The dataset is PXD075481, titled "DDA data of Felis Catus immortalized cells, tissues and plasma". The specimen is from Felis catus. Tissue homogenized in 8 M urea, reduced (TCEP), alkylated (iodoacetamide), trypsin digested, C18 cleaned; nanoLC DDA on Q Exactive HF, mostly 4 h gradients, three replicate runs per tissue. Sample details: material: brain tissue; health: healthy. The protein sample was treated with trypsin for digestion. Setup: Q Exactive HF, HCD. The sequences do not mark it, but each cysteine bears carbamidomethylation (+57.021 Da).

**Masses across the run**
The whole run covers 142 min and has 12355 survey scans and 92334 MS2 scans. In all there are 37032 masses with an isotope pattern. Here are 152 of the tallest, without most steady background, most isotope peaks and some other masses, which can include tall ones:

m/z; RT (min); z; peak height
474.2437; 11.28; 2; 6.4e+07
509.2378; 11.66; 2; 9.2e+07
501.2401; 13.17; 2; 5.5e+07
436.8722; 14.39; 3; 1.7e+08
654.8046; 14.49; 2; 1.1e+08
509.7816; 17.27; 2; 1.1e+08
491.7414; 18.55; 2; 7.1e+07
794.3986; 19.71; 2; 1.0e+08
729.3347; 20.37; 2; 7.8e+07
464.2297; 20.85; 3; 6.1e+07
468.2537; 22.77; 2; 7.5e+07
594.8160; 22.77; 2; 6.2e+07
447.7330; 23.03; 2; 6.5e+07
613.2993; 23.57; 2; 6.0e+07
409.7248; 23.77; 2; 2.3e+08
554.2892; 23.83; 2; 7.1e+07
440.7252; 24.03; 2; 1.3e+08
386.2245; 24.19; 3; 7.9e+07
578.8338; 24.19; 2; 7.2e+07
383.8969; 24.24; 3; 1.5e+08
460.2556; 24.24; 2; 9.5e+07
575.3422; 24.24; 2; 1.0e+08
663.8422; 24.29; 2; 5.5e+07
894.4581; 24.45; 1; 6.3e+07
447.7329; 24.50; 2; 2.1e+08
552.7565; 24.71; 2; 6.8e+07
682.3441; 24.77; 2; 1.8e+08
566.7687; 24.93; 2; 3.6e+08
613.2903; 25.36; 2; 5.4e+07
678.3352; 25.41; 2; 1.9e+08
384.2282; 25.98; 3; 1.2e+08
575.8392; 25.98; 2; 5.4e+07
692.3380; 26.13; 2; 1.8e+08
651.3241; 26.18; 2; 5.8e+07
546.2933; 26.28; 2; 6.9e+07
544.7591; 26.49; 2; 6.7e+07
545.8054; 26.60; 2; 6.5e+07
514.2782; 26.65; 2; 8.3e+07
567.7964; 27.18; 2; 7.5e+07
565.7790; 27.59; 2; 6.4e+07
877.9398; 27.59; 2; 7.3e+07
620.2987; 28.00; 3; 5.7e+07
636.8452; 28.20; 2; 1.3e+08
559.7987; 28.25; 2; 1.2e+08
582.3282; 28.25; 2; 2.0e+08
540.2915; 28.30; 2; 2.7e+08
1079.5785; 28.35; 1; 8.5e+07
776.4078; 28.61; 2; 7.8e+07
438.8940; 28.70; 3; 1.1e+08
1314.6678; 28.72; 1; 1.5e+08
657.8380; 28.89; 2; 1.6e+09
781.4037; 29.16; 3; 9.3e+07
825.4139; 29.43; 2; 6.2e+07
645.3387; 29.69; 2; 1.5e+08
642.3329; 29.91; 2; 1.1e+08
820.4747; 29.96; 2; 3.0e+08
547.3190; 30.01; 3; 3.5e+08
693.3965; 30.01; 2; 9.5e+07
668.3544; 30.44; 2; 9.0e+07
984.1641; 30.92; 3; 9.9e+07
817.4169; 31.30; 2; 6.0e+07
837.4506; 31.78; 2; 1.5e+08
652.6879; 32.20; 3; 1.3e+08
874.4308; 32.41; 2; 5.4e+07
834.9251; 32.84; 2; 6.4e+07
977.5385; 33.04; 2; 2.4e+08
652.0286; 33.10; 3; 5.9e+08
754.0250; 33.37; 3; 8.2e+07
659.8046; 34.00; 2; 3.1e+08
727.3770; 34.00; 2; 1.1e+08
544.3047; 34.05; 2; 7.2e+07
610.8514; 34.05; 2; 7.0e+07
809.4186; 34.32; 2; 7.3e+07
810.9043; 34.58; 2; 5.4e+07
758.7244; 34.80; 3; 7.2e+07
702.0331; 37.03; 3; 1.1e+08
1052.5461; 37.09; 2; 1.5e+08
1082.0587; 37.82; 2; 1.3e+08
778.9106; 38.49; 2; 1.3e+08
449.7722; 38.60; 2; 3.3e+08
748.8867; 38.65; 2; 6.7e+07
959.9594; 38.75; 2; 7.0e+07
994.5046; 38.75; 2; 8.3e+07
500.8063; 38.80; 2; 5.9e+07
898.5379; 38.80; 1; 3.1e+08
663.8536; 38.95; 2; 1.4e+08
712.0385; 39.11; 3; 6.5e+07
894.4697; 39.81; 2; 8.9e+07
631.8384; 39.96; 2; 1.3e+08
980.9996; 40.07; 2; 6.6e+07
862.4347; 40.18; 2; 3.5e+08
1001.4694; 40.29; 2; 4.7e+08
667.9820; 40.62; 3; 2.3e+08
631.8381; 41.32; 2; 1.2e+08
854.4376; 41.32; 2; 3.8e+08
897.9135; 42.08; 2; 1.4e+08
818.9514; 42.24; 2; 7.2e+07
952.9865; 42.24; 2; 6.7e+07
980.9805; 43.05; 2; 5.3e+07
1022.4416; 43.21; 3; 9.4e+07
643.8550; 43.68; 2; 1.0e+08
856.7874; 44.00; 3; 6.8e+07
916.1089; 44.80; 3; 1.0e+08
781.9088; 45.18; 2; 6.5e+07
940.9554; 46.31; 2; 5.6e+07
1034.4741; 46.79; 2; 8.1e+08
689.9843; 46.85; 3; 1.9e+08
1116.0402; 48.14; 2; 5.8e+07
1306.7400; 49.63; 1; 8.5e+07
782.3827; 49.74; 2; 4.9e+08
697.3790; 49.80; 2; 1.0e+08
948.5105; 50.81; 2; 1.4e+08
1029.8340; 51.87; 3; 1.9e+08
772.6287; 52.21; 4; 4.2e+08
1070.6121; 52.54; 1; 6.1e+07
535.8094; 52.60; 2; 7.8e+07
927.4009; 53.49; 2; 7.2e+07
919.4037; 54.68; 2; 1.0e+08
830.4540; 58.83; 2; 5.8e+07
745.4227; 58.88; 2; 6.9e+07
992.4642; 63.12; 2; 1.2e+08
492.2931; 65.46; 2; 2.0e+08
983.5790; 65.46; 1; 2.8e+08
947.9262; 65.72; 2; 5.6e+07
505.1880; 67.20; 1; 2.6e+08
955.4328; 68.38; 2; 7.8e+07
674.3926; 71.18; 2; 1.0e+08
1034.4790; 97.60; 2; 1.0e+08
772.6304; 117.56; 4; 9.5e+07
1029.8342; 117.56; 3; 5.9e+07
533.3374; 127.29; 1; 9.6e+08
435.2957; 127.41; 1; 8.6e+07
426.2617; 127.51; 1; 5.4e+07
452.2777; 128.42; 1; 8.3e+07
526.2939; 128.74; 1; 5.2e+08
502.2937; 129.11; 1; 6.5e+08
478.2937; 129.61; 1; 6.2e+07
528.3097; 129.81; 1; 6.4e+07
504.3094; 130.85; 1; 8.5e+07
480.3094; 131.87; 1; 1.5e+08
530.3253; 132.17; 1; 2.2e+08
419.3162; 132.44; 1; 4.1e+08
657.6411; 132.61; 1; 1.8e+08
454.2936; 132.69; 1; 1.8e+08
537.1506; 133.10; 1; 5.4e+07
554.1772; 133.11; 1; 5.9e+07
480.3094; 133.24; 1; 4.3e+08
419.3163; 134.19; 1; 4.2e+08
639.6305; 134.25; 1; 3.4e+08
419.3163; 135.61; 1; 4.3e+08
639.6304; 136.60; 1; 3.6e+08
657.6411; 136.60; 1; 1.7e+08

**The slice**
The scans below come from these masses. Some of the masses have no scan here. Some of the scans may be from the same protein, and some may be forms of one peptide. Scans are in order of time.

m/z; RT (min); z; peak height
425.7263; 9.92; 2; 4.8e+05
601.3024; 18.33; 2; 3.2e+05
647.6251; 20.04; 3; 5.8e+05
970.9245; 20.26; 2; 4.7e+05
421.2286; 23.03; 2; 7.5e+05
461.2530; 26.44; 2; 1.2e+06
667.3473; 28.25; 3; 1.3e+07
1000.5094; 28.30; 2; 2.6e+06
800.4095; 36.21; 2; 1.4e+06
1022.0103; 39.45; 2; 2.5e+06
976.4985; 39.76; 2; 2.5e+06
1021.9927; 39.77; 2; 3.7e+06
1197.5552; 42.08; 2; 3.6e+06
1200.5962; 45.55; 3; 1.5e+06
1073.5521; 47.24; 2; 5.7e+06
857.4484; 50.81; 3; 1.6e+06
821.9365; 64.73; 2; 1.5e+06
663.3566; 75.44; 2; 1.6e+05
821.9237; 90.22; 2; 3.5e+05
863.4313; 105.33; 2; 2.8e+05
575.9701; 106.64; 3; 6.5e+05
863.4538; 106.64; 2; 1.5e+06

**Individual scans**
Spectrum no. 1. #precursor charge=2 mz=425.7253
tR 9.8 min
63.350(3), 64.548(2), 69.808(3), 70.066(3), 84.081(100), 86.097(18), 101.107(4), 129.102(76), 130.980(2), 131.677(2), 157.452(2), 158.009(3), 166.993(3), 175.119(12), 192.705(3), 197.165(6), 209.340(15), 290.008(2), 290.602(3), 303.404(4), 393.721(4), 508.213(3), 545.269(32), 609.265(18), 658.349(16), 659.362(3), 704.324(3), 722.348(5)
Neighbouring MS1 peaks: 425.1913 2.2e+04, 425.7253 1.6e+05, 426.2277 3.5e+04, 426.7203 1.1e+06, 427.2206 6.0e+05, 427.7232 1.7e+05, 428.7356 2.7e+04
Fragment annotation:
84.081 imm K-NH3
86.097 imm L/I
101.107 a1
175.119 y1
508.213 y4
545.269 y5-CH4SO
609.265 y5
658.349 y6-CH4SO
722.348 y6
Best hit: KLTGM[Oxidation]ER - 99%
Source protein: Spectrin beta chain (SPTBN1, A0ABI7VRP5)

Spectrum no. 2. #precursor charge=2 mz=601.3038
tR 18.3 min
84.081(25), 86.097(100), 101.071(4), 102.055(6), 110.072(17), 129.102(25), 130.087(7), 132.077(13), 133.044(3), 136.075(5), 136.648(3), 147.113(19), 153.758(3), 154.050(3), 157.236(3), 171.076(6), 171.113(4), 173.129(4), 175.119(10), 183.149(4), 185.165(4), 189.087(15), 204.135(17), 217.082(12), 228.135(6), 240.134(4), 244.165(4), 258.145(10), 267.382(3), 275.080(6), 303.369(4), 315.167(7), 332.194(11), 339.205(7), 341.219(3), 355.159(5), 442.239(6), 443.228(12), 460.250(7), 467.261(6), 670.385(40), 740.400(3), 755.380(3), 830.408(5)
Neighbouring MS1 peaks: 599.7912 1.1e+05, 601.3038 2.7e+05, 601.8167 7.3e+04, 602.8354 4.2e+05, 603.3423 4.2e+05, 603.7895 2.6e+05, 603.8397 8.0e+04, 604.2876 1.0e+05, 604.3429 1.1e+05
Fragment annotation:
84.081 imm K-NH3
86.097 imm L/I
101.071 imm Q
129.102 y1-H2O
130.087 y1-NH3
133.044 imm C(cam)
147.113 y1
171.113 int. GI
204.135 y2
228.135 int. IN
240.134 b3-H2O
258.145 b3
275.080 int. NC
315.167 y3-NH3
332.194 y3
339.205 int. PIQ
355.159 b4-NH3
442.239 y4-H2O
443.228 y4-NH3
460.250 y4
467.261 int. PIQQ
670.385 y6
830.408 y7
Best hit: SGINCPIQQGK - 99%
Source protein: NPC intracellular cholesterol transporter 2 (NPC2, M3X1L5)

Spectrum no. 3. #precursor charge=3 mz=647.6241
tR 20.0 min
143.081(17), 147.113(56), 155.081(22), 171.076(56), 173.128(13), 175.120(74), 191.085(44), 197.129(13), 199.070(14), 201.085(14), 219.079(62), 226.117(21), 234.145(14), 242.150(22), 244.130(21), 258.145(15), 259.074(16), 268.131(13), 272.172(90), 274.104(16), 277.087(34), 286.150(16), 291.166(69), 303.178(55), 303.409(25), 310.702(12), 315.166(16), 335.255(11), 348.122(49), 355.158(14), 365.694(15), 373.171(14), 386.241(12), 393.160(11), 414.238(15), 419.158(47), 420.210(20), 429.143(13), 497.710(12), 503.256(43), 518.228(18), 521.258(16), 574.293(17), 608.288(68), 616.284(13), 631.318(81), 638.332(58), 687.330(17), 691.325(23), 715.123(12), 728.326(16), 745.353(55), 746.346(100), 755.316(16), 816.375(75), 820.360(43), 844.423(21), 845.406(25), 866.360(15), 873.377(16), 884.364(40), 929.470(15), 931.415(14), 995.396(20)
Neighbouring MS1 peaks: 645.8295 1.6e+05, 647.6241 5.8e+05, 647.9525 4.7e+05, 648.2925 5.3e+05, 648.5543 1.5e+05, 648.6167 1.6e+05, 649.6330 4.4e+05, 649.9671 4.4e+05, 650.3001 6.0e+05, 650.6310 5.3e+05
Fragment annotation:
155.081 b2-CH4SO
175.120 y1
191.085 a2
219.079 b2
286.150 y2-NH3
303.178 y2
348.122 b3
355.158 b4-CH4SO
419.158 b4
503.256 y4
518.228 b5
574.293 y5
631.318 y6
728.326 y7-NH3
745.353 y7
844.423 y8
Best hit: M[Oxidation]AEAVDTSEM[Oxidation]VNGAAEQR - 99%
Source protein: Spectrin beta chain (SPTBN1, A0ABI7VRP5)

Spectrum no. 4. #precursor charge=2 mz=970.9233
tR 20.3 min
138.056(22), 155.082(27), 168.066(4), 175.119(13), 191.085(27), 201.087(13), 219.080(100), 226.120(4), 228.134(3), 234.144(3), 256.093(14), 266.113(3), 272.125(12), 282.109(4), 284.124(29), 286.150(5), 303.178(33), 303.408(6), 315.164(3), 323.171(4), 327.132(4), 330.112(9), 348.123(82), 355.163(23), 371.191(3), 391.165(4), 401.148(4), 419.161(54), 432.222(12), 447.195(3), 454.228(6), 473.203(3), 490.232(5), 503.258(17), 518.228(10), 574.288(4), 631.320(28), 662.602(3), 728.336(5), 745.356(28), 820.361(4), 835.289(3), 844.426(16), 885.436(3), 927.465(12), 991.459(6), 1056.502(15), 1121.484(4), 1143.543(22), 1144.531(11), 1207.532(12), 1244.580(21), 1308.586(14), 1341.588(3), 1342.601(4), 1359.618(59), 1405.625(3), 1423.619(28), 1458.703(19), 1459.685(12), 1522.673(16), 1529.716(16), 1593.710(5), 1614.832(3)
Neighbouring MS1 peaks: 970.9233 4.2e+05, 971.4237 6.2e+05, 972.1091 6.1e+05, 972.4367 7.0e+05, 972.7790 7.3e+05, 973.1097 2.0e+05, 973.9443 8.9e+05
Same neutral mass as scan 3, at another charge and at about the same time. Shared peaks include scan 3's b5, y1, y2, y4, y5, y6, y7 and y8.
Fragment annotation:
155.082 b2-CH4SO
175.119 y1
191.085 a2
201.087 int. AE
219.080 b2
272.125 int. AEA
284.124 b3-CH4SO
286.150 y2-NH3
303.178 y2
330.112 b3-H2O
348.123 b3
355.163 b4-CH4SO
371.191 int. AEAV
391.165 a4
401.148 b4-H2O
419.161 b4
432.222 y3
454.228 b5-CH4SO
490.232 a5
503.258 y4
518.228 b5
574.288 y5
631.320 y6
728.336 y7-NH3
745.356 y7
844.426 y8
927.465 y9-CH4SO
991.459 y9
1056.502 y10-CH4SO
1143.543 y11-CH4SO
1207.532 y11
1244.580 y12-CH4SO
1308.586 y12
1359.618 y13-CH4SO
1405.625 y13-H2O
1423.619 y13
1522.673 y14
1529.716 y15-CH4SO
1593.710 y15
Best hit: M[Oxidation]AEAVDTSEM[Oxidation]VNGAAEQR - 99%
Source protein: Spectrin beta chain (SPTBN1, A0ABI7VRP5)

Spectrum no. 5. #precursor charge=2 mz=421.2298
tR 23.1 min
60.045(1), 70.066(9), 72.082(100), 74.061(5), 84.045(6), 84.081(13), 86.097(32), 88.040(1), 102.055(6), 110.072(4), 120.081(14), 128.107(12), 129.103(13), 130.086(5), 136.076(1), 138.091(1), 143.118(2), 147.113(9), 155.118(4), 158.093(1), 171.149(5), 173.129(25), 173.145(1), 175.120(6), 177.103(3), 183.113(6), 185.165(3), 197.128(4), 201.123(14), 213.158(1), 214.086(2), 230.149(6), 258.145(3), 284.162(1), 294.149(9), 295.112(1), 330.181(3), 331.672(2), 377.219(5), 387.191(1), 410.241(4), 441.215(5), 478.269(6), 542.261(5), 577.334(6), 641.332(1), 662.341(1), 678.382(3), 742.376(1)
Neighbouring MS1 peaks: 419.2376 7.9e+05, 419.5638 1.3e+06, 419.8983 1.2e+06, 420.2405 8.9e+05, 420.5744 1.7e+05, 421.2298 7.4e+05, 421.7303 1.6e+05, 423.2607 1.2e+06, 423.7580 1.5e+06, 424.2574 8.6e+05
Fragment annotation:
72.082 imm V
74.061 imm T
84.081 imm K-NH3
120.081 imm F
129.103 y1-H2O
130.086 y1-NH3
147.113 y1
173.129 a2
183.113 b2-H2O
201.123 b2
230.149 y2-CH4SO
294.149 y2
295.112 int. FM[Oxidation]
377.219 y3-CH4SO
441.215 y3
478.269 y4-CH4SO
542.261 y4
577.334 y5-CH4SO
641.332 y5
678.382 y6-CH4SO
742.376 y6
Best hit: VTVTFM[Oxidation]K - 99%
Source protein: Serine/threonine-protein phosphatase (PPP5C, A0ABI8A694)

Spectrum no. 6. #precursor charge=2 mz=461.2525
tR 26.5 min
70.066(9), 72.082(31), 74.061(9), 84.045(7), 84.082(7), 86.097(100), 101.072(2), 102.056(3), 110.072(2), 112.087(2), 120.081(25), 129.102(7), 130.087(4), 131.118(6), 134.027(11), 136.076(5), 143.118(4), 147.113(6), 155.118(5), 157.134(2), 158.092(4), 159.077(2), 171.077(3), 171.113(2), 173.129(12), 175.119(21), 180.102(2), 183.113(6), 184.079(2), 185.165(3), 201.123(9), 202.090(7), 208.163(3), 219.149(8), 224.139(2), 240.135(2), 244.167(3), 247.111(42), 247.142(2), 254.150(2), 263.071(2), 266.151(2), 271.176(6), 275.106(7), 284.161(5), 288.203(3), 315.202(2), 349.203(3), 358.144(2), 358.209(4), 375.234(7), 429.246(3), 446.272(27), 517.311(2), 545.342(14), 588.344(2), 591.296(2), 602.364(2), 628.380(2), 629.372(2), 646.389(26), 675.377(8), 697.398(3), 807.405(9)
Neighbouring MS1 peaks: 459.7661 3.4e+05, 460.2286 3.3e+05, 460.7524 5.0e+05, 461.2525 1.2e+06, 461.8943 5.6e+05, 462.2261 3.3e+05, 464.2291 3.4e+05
Fragment annotation:
72.082 imm V
86.097 imm L/I
112.087 imm R-NH3
120.081 imm F
158.092 y1-NH3
159.077 int. SA
173.129 int. SL-CO
175.119 y1
183.113 int. SL-H2O
201.123 int. SL
219.149 a2
247.142 b2
271.176 y2-NH3
288.203 y2
358.209 y3-NH3
375.234 y3
429.246 y4-NH3
446.272 y4
517.311 y5
588.344 y6
675.377 y7
Best hit: VFSAAASLR - 90%
Source protein: Adenylyltransferase and sulfurtransferase MOCS3 (MOCS3, A0ABI7ZF78)

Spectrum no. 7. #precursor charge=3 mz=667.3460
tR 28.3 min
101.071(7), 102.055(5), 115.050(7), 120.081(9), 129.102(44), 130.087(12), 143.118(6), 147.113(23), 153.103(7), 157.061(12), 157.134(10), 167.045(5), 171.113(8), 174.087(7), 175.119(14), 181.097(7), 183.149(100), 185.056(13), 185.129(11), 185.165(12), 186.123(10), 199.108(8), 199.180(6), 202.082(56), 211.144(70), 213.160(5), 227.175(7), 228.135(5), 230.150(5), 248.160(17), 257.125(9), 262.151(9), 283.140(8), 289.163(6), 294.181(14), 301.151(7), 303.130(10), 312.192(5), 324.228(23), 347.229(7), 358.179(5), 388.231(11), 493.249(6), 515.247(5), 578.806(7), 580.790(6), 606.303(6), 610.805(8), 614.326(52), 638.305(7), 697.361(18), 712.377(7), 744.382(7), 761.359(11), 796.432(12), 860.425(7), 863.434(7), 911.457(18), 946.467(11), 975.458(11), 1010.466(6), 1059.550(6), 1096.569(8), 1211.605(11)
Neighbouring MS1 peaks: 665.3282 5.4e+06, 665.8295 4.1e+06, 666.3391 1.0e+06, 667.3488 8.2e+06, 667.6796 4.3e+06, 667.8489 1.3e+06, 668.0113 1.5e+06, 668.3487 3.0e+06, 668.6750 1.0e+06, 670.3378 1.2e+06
Fragment annotation:
102.055 imm E
174.087 a2
175.119 y1
185.056 b2-NH3
202.082 b2
289.163 y2
294.181 int. TPI-H2O
301.151 int. DGK
303.130 b3
312.192 int. TPI
324.228 int. PIL
388.231 y3
580.790 y10 2+
606.303 y11-CH4SO 2+
614.326 y5
638.305 y11 2+
697.361 y6-CH4SO
712.377 y13-CH4SO 2+
744.382 y13 2+
761.359 y6
796.432 y7-CH4SO
860.425 y7
911.457 y8-CH4SO
975.458 y8
1096.569 y10-CH4SO
1211.605 y11-CH4SO
Best hit: SNTPILVDGKDVM[Oxidation]PEVNR - 99%
Source protein: Glucose-6-phosphate isomerase (GPI, A0ABI7XMM7)

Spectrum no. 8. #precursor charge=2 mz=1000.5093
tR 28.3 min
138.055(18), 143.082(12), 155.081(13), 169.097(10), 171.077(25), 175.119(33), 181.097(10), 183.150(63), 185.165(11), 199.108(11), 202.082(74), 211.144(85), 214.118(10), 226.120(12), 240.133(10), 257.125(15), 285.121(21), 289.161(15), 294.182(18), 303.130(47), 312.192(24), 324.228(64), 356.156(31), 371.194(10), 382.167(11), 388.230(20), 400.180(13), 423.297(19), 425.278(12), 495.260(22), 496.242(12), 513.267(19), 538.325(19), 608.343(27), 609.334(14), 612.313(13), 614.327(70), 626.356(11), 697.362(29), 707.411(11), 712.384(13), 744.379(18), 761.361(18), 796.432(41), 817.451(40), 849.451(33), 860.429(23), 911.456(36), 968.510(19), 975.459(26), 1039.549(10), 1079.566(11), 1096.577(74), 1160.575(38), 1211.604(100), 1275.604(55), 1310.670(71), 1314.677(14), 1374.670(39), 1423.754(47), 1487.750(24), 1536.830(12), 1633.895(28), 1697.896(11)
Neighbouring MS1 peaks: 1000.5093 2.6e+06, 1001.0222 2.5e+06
Same neutral mass as scan 7, in a different charge state and at about the same time. Shared peaks include that scan's y1, y2, y3, y5, y6, y7, y8 and y13 2+.
Fragment annotation:
175.119 y1
202.082 b2
285.121 b3-H2O
289.161 y2
294.182 int. TPI-H2O
303.130 b3
312.192 int. TPI
324.228 int. PIL
388.230 y3
400.180 b4
423.297 int. PILV
425.278 int. TPIL
495.260 b5-H2O
496.242 b5-NH3
513.267 b5
538.325 int. PILVD
608.343 b6-H2O
614.327 y5
626.356 b6
697.362 y6-CH4SO
707.411 b7-H2O
712.384 y13-CH4SO 2+
744.379 y13 2+
761.361 y6
796.432 y7-CH4SO
817.451 y15-CH4SO 2+
849.451 y15 2+
860.429 y7
911.456 y8-CH4SO
968.510 p-CH4SO 2+
975.459 y8
1039.549 y9-CH4SO
1096.577 y10-CH4SO
1160.575 y10
1211.604 y11-CH4SO
1275.604 y11
1310.670 y12-CH4SO
1374.670 y12
1423.754 y13-CH4SO
1487.750 y13
1536.830 y14-CH4SO
1633.895 y15-CH4SO
1697.896 y15
Best hit: SNTPILVDGKDVM[Oxidation]PEVNR - 99%
Source protein: Glucose-6-phosphate isomerase (GPI, A0ABI7XMM7)

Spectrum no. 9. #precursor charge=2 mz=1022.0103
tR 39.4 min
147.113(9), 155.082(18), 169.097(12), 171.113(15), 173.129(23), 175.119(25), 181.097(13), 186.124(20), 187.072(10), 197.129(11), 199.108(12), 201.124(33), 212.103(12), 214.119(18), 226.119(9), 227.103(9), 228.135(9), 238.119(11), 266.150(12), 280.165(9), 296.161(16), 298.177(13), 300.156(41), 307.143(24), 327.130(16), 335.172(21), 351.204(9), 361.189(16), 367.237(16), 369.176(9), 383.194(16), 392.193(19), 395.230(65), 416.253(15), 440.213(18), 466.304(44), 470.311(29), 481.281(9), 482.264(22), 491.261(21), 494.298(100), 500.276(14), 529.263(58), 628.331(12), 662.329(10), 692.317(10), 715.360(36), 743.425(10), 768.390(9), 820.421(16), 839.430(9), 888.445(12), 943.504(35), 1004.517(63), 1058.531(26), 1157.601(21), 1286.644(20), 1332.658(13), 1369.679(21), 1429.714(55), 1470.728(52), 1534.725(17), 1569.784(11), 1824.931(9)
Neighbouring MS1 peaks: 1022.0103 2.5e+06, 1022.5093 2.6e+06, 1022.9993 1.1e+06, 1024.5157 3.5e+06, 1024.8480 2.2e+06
Fragment annotation:
155.082 b2
175.119 y1
212.103 b3
392.193 b5-H2O
470.311 y4
491.261 b6-H2O
743.425 y6
943.504 y8
1058.531 y9
1157.601 y10
1286.644 y11
1369.679 y12-CH4SO
1470.728 y13-CH4SO
1534.725 y13
Best hit: GPGPTVTM[Oxidation]EVDAECLPVVR - 99%
Source protein: Galectin-3-binding protein (LGALS3BP, A0ABI7Y9R3)

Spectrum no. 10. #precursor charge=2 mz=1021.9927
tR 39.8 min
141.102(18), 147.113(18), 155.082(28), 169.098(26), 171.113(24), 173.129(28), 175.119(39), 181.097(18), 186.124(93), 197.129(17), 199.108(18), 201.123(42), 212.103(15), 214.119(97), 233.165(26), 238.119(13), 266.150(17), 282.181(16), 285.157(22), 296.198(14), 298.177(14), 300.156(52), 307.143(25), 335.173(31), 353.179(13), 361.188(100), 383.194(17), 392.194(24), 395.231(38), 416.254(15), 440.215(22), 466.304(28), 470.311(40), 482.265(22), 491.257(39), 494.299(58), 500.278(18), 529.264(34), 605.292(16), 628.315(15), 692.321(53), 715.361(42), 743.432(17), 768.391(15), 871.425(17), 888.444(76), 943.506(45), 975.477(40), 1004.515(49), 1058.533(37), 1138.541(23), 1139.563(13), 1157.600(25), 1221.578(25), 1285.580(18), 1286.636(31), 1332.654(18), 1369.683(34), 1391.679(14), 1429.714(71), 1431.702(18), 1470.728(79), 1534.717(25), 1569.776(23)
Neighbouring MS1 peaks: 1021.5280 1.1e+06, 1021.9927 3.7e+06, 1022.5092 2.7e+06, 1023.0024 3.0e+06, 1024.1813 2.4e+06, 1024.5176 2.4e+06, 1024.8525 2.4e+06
Same precursor as scan 9 and at about the same time. The peaks in common include scan 9's y1, y4, y6, y8, y9, y10, y11 and y13.
Fragment annotation:
155.082 b2
175.119 y1
212.103 b3
392.194 b5-H2O
470.311 y4
491.257 b6-H2O
743.432 y6
943.506 y8
1058.533 y9
1157.600 y10
1286.636 y11
1369.683 y12-CH4SO
1470.728 y13-CH4SO
1534.717 y13
Best hit: GPGPTVTM[Oxidation]EVDAECLPVVR - 99%
Source protein: Galectin-3-binding protein (LGALS3BP, A0ABI7Y9R3)
Likely co-fragmented peptide: NVFINGIM[Oxidation]YSPVSNTNEK [z=2] - y1 147.113, b2 214.119, b3 361.188, y5 605.292, y6 692.321, y8 888.444, y9 975.477, y10 1138.541, y11 1285.580

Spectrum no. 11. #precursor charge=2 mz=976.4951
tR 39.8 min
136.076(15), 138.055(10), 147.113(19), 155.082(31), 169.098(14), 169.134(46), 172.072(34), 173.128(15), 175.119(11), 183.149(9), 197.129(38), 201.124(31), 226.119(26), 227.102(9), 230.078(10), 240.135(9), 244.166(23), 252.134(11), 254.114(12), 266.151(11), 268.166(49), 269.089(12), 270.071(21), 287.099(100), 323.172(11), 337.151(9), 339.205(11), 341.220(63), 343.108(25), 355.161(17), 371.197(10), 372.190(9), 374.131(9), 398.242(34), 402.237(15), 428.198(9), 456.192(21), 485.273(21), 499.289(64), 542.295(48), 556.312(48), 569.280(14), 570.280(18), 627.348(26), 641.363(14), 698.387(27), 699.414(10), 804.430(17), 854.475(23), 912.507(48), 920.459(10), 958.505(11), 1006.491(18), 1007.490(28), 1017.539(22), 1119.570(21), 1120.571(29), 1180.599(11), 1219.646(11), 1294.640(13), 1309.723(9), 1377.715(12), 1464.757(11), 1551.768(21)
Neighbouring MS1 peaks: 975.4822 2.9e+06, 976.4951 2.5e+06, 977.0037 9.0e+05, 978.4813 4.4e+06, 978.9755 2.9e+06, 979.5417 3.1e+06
Fragment annotation:
136.076 imm Y
147.113 y1
155.082 b2-H2O
226.119 b3-H2O
252.134 int. GPP
266.151 int. PPA
268.166 int. APV
323.172 b4-H2O
339.205 int. APVA
402.237 y4
499.289 y5
556.312 y6
627.348 y7
698.387 y8
854.475 y10
1017.539 y11
1180.599 y12
1294.640 y13
Best hit: ATAPVAFNYYGVAAGPPASK - 99%
Source protein: BRO1 domain-containing protein BROX (BROX, A0ABI7W6V4)

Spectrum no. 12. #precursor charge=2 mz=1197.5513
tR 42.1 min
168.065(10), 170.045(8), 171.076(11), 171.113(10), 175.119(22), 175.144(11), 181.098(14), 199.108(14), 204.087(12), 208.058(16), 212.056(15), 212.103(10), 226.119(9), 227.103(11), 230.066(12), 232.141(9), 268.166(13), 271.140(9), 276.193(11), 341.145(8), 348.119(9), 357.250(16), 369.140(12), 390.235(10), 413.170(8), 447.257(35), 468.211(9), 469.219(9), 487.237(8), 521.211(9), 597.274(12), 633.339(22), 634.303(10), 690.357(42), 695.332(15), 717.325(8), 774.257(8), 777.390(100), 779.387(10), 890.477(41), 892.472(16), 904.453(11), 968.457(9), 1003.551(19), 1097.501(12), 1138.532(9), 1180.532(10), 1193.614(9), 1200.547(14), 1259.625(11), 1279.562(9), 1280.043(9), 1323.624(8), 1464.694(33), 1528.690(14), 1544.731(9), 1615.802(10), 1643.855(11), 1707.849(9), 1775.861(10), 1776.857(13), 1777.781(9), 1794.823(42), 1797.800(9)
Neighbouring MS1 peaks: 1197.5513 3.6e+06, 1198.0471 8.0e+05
Fragment annotation:
171.076 b2-H2O
175.119 y1
232.141 y2
521.211 y4
634.303 y5
1180.532 y10
1464.694 y13-CH4SO
1528.690 y13
Best hit: STYSDPTIGYQSQALM[Oxidation]LCEGR selected as M+1 - 75%; else something else - 25%
Source protein: Galectin-3-binding protein (LGALS3BP, A0ABI7Y9R3), if the peptide is right

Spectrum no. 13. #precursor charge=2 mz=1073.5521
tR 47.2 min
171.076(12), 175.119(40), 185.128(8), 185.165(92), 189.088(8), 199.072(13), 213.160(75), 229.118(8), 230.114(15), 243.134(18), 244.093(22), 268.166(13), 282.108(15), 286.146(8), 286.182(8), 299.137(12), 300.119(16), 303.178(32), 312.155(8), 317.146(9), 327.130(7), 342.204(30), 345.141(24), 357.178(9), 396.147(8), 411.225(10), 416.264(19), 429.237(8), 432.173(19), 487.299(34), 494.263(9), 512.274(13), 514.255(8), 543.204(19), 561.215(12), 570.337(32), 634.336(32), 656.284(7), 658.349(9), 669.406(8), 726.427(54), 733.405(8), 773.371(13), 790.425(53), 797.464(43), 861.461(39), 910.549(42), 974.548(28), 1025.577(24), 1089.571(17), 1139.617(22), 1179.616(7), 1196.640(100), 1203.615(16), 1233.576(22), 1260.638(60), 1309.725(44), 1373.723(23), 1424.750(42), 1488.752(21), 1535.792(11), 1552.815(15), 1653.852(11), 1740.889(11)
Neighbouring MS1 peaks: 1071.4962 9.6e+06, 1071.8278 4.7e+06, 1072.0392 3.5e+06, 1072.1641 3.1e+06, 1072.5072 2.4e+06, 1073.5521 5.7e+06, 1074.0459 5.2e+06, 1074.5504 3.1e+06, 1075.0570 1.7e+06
Fragment annotation:
171.076 int. ST-H2O
175.119 y1
185.128 int. LA
185.165 a2
189.088 int. ST
213.160 b2
229.118 int. DL
230.114 int. TQ
243.134 int. IE
244.093 int. QD
299.137 int. STQ-H2O
303.178 y2
317.146 int. STQ
327.130 int. TQD-H2O
342.204 b3
345.141 int. TQD
357.178 int. QDL
411.225 b4-H2O
416.264 y3
429.237 b4
432.173 int. STQD
487.299 y4
512.274 b5-H2O
570.337 y5-CH4SO
634.336 y5
669.406 y6-CH4SO
726.427 y7-CH4SO
733.405 y6
773.371 b7
790.425 y7
797.464 y8-CH4SO
861.461 y8
910.549 y9-CH4SO
974.548 y9
1025.577 y10-CH4SO
1089.571 y10
1139.617 y11-CH4SO
1196.640 y12-CH4SO
1203.615 y11
1260.638 y12
1309.725 y13-CH4SO
1373.723 y13
1424.750 y14-CH4SO
1488.752 y14
1552.815 y15-CH4SO
1653.852 y16-CH4SO
1740.889 y17-CH4SO
Best hit: VIESTQDLGNDLAGVM[Oxidation]ALQR - 99%
Source protein: Spectrin beta chain (SPTBN1, A0ABI7VRP5)

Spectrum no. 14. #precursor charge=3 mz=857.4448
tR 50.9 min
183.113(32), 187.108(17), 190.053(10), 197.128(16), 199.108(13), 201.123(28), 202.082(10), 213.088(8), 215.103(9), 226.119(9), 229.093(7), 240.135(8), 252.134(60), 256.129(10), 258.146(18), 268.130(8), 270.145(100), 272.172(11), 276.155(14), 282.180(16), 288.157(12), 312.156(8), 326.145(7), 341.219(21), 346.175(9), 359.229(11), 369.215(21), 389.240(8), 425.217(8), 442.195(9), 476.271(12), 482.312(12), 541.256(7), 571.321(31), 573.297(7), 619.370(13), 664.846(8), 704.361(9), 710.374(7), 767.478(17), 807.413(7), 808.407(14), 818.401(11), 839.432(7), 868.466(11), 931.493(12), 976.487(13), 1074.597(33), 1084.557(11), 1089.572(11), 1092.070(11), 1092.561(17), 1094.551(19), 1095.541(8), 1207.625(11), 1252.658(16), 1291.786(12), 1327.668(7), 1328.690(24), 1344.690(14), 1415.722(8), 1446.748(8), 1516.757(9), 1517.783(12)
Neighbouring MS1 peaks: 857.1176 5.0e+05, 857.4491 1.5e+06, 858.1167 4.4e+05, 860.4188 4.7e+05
Fragment annotation:
183.113 b2-H2O
201.123 b2
258.146 y2-H2O
270.145 b3-H2O
276.155 y2
282.180 int. PAI
288.157 b3
369.215 b4-H2O
389.240 y3
476.271 y4
704.361 y6
818.401 y7
931.493 y8
1092.561 y19 2+
1094.551 y9
1207.625 y10
1327.668 y11-NH3
1344.690 y11
Best hit: ISSVPAISNN[Deamidated]LEHLYLNNNSIEK - 35%; else ISSVPAISN[Deamidated]NLEHLYLNNNSIEK - 35%; else ISSVPAISNNLEHLYLNNNSIEK selected as M+1 - 20%
Source protein: LRRNT domain-containing protein (PRELP, A0ABI7XYS0)

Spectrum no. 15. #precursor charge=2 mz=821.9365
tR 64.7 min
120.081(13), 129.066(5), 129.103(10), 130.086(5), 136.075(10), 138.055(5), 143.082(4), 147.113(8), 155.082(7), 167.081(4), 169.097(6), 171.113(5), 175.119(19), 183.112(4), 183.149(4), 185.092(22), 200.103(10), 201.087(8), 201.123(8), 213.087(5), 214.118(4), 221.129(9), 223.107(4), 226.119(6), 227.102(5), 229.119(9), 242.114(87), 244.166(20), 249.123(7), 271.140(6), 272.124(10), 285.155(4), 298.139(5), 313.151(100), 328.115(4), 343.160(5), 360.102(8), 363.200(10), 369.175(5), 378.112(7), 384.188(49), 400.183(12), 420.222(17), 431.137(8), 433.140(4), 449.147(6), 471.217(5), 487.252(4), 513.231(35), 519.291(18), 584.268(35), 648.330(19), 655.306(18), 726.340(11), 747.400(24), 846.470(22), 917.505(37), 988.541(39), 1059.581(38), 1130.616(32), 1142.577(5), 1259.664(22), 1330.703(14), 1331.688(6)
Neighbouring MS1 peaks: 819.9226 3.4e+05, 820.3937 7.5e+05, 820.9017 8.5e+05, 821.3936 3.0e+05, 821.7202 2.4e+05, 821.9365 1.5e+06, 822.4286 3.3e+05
Fragment annotation:
129.066 int. AG
143.082 int. AA
167.081 b2-H2O
171.113 int. AV
175.119 y1
185.092 b2
200.103 int. AGA
201.087 int. AE
201.123 int. VE-CO
214.118 a3
229.119 int. VE
242.114 b3
271.140 int. AGAA
272.124 int. AAE
285.155 a4
313.151 b4
343.160 int. AAEA
363.200 y3
384.188 b5
420.222 y4
513.231 b6
519.291 y5
584.268 b7
648.330 y6
655.306 b8
726.340 b9
747.400 y7
846.470 y8
917.505 y9
988.541 y10
1059.581 y11
1130.616 y12
1259.664 y13
1330.703 y14
Best hit: [Acetyl]-AAGAAEAAAAVVEVGSTR - 99%
Source protein: Thioredoxin domain-containing protein (GLRX3, A0ABI7X5S0)

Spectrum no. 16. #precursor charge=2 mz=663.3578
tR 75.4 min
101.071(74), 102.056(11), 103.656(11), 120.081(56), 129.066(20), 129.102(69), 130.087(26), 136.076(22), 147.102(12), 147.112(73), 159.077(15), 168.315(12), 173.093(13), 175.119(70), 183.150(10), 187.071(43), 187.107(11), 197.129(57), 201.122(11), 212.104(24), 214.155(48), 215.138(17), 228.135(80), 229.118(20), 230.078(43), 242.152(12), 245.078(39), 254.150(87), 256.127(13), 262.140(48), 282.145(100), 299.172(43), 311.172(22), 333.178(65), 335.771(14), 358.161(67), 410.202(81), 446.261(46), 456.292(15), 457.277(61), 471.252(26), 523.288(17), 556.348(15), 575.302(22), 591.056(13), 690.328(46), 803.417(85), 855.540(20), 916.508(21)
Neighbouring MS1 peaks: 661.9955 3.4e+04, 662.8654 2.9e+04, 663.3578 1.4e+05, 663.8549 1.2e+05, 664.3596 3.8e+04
Fragment annotation:
101.071 imm Q
102.056 imm E
129.102 y1-H2O
130.087 y1-NH3
147.112 y1
254.150 a3
262.140 y2
282.145 b3
299.172 int. AVQ
333.178 y3
358.161 int. LDE
410.202 b4
446.261 y4
523.288 b5
575.302 y5
690.328 y6
803.417 y7
916.508 y8
Best hit: [Gln->pyro-Glu]-QAVQILDELADK - 99%
Source protein: Endophilin-A2 (SH3GL1, A0ABI8AR65)

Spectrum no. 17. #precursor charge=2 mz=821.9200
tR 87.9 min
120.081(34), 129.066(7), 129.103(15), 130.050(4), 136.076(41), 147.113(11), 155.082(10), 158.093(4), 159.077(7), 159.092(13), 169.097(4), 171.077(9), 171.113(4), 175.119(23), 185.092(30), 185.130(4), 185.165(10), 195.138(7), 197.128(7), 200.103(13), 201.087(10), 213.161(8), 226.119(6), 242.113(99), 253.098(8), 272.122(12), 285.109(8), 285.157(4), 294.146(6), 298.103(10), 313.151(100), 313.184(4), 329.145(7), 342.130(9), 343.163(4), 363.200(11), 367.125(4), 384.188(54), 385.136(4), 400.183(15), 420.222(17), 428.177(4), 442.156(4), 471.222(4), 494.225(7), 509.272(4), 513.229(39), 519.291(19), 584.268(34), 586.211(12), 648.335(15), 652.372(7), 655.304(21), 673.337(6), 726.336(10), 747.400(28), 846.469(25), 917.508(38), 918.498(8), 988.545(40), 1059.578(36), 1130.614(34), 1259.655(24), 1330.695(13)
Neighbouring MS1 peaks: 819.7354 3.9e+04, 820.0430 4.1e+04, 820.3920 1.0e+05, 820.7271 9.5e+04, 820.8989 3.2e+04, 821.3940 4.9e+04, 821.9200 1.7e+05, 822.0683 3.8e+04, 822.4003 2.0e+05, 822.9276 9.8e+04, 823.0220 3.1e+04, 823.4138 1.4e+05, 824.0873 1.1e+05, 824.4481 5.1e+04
Same precursor as scan 15, but 23 min later. The peaks in common include that scan's y7, y8, y9, y10, y11, y12, y13 and y14.
Fragment annotation:
129.066 int. AG
158.093 y1-NH3
171.113 int. AV
175.119 y1
185.092 b2
200.103 int. AGA
201.087 int. AE
242.113 b3
272.122 int. AAE
285.157 a4
313.151 b4
329.145 int. GAAE
343.163 int. AAEA
363.200 y3
384.188 b5
420.222 y4
513.229 b6
519.291 y5
584.268 b7
648.335 y6
655.304 b8
726.336 b9
747.400 y7
846.469 y8
917.508 y9
988.545 y10
1059.578 y11
1130.614 y12
1259.655 y13
1330.695 y14
Best hit: [Acetyl]-AAGAAEAAAAVVEVGSTR - 99%
Source protein: Thioredoxin domain-containing protein (GLRX3, A0ABI7X5S0)

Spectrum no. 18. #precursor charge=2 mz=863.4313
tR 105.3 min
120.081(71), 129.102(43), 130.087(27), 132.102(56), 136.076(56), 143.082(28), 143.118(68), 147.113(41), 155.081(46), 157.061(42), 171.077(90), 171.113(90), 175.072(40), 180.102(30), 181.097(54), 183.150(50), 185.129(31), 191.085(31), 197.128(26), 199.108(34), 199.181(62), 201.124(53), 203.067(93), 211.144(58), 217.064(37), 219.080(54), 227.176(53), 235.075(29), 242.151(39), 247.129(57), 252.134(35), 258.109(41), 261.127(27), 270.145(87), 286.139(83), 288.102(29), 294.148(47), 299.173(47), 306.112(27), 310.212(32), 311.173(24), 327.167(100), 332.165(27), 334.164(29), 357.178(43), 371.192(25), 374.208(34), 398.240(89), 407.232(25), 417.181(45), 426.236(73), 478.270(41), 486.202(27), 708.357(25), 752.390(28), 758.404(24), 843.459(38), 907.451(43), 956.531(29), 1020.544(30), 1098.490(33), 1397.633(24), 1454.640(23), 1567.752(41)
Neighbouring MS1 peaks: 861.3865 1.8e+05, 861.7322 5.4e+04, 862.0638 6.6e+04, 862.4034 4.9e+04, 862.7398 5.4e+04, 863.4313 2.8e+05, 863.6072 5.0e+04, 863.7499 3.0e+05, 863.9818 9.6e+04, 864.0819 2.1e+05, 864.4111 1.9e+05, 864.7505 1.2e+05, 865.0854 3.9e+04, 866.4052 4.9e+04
Fragment annotation:
120.081 imm F
129.102 y1-H2O
130.087 y1-NH3
147.113 y1
199.181 a2
227.176 b2
294.148 y2
310.212 b3-CH4SO
374.208 b3
407.232 y3
478.270 y4
708.357 y6
843.459 y8-CH4SO
907.451 y8
1020.544 y9
Best hit: ILM[Oxidation]ANFLAQTEALM[Oxidation]K - 90%
Source protein: Glucose-6-phosphate isomerase (GPI, A0ABI7XMM7)

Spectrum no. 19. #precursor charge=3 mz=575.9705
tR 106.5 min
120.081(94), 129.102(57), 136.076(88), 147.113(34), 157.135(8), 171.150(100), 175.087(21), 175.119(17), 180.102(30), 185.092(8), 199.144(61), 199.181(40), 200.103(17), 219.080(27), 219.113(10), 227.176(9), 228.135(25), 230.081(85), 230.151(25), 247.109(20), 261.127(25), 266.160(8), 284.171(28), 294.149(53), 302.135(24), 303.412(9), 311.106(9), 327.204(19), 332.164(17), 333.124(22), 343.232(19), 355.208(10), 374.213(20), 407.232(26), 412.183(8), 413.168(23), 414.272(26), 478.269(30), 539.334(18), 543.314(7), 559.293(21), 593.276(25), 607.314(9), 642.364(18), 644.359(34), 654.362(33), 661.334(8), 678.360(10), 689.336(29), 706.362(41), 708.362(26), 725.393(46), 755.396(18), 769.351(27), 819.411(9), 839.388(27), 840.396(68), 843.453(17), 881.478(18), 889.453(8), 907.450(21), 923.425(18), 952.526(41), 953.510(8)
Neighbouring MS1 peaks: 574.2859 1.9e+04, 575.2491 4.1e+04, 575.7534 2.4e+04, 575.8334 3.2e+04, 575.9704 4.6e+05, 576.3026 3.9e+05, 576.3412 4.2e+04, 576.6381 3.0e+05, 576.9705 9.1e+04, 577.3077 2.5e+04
The same neutral mass as scan 18, in a different charge state. The peaks in common include scan 18's b2, b3, y1, y2, y3, y4, y6 and y8.
Fragment annotation:
120.081 imm F
129.102 y1-H2O
147.113 y1
199.181 a2
227.176 b2
230.151 y2-CH4SO
294.149 y2
302.135 int. TEA
332.164 int. LM[Oxidation]A
333.124 int. M[Oxidation]AN
343.232 y3-CH4SO
374.213 b3
407.232 y3
414.272 y4-CH4SO
478.269 y4
543.314 y5-CH4SO
559.293 b5
607.314 y5
642.364 b6-CH4SO
644.359 y6-CH4SO
689.336 b6-NH3
706.362 b6
708.362 y6
843.453 y8-CH4SO
889.453 y8-H2O
907.450 y8
Best hit: ILM[Oxidation]ANFLAQTEALM[Oxidation]K - 99%
Source protein: Glucose-6-phosphate isomerase (GPI, A0ABI7XMM7)

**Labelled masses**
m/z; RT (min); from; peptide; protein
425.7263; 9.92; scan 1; KLTGM[Oxidation]ER; SPTBN1
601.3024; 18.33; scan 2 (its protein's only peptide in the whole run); SGINCPIQQGK; NPC2 (rests on one peptide)
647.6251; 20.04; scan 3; M[Oxidation]AEAVDTSEM[Oxidation]VNGAAEQR; SPTBN1
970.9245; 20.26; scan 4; M[Oxidation]AEAVDTSEM[Oxidation]VNGAAEQR; SPTBN1
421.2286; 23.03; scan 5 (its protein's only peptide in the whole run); VTVTFM[Oxidation]K; PPP5C (rests on one peptide)
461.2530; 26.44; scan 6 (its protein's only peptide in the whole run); VFSAAASLR; MOCS3 (rests on one peptide)
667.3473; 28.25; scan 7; SNTPILVDGKDVM[Oxidation]PEVNR; GPI
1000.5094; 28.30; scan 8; SNTPILVDGKDVM[Oxidation]PEVNR; GPI
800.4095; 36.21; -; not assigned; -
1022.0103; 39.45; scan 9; GPGPTVTM[Oxidation]EVDAECLPVVR; LGALS3BP
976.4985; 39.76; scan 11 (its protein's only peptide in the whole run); ATAPVAFNYYGVAAGPPASK; BROX (rests on one peptide)
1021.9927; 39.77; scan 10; GPGPTVTM[Oxidation]EVDAECLPVVR; LGALS3BP
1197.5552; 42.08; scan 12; STYSDPTIGYQSQALM[Oxidation]LCEGR selected as M+1 (uncertain); LGALS3BP, if the peptide is right
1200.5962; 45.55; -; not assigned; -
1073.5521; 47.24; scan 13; VIESTQDLGNDLAGVM[Oxidation]ALQR; SPTBN1
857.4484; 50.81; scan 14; ISSVPAISNN[Deamidated]LEHLYLNNNSIEK (uncertain); PRELP
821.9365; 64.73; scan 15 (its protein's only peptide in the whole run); [Acetyl]-AAGAAEAAAAVVEVGSTR; GLRX3 (rests on one peptide)
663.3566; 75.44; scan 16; [Gln->pyro-Glu]-QAVQILDELADK; SH3GL1
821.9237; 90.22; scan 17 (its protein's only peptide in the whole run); [Acetyl]-AAGAAEAAAAVVEVGSTR; GLRX3 (rests on one peptide)
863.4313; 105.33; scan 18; ILM[Oxidation]ANFLAQTEALM[Oxidation]K; GPI
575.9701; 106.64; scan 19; ILM[Oxidation]ANFLAQTEALM[Oxidation]K; GPI
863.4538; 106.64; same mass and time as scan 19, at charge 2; ILM[Oxidation]ANFLAQTEALM[Oxidation]K; GPI

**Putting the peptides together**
- Scans 1, 3, 4 and 13: 3 peptides of Spectrin beta chain (SPTBN1, A0ABI7VRP5). These scans cover residues 964-990 and 2128-2145 of its 2351 residues.
- Scans 7, 8, 18 and 19: 2 peptides of Glucose-6-phosphate isomerase (GPI, A0ABI7XMM7). These scans cover residues 187-204 and 504-518 of its 638 residues.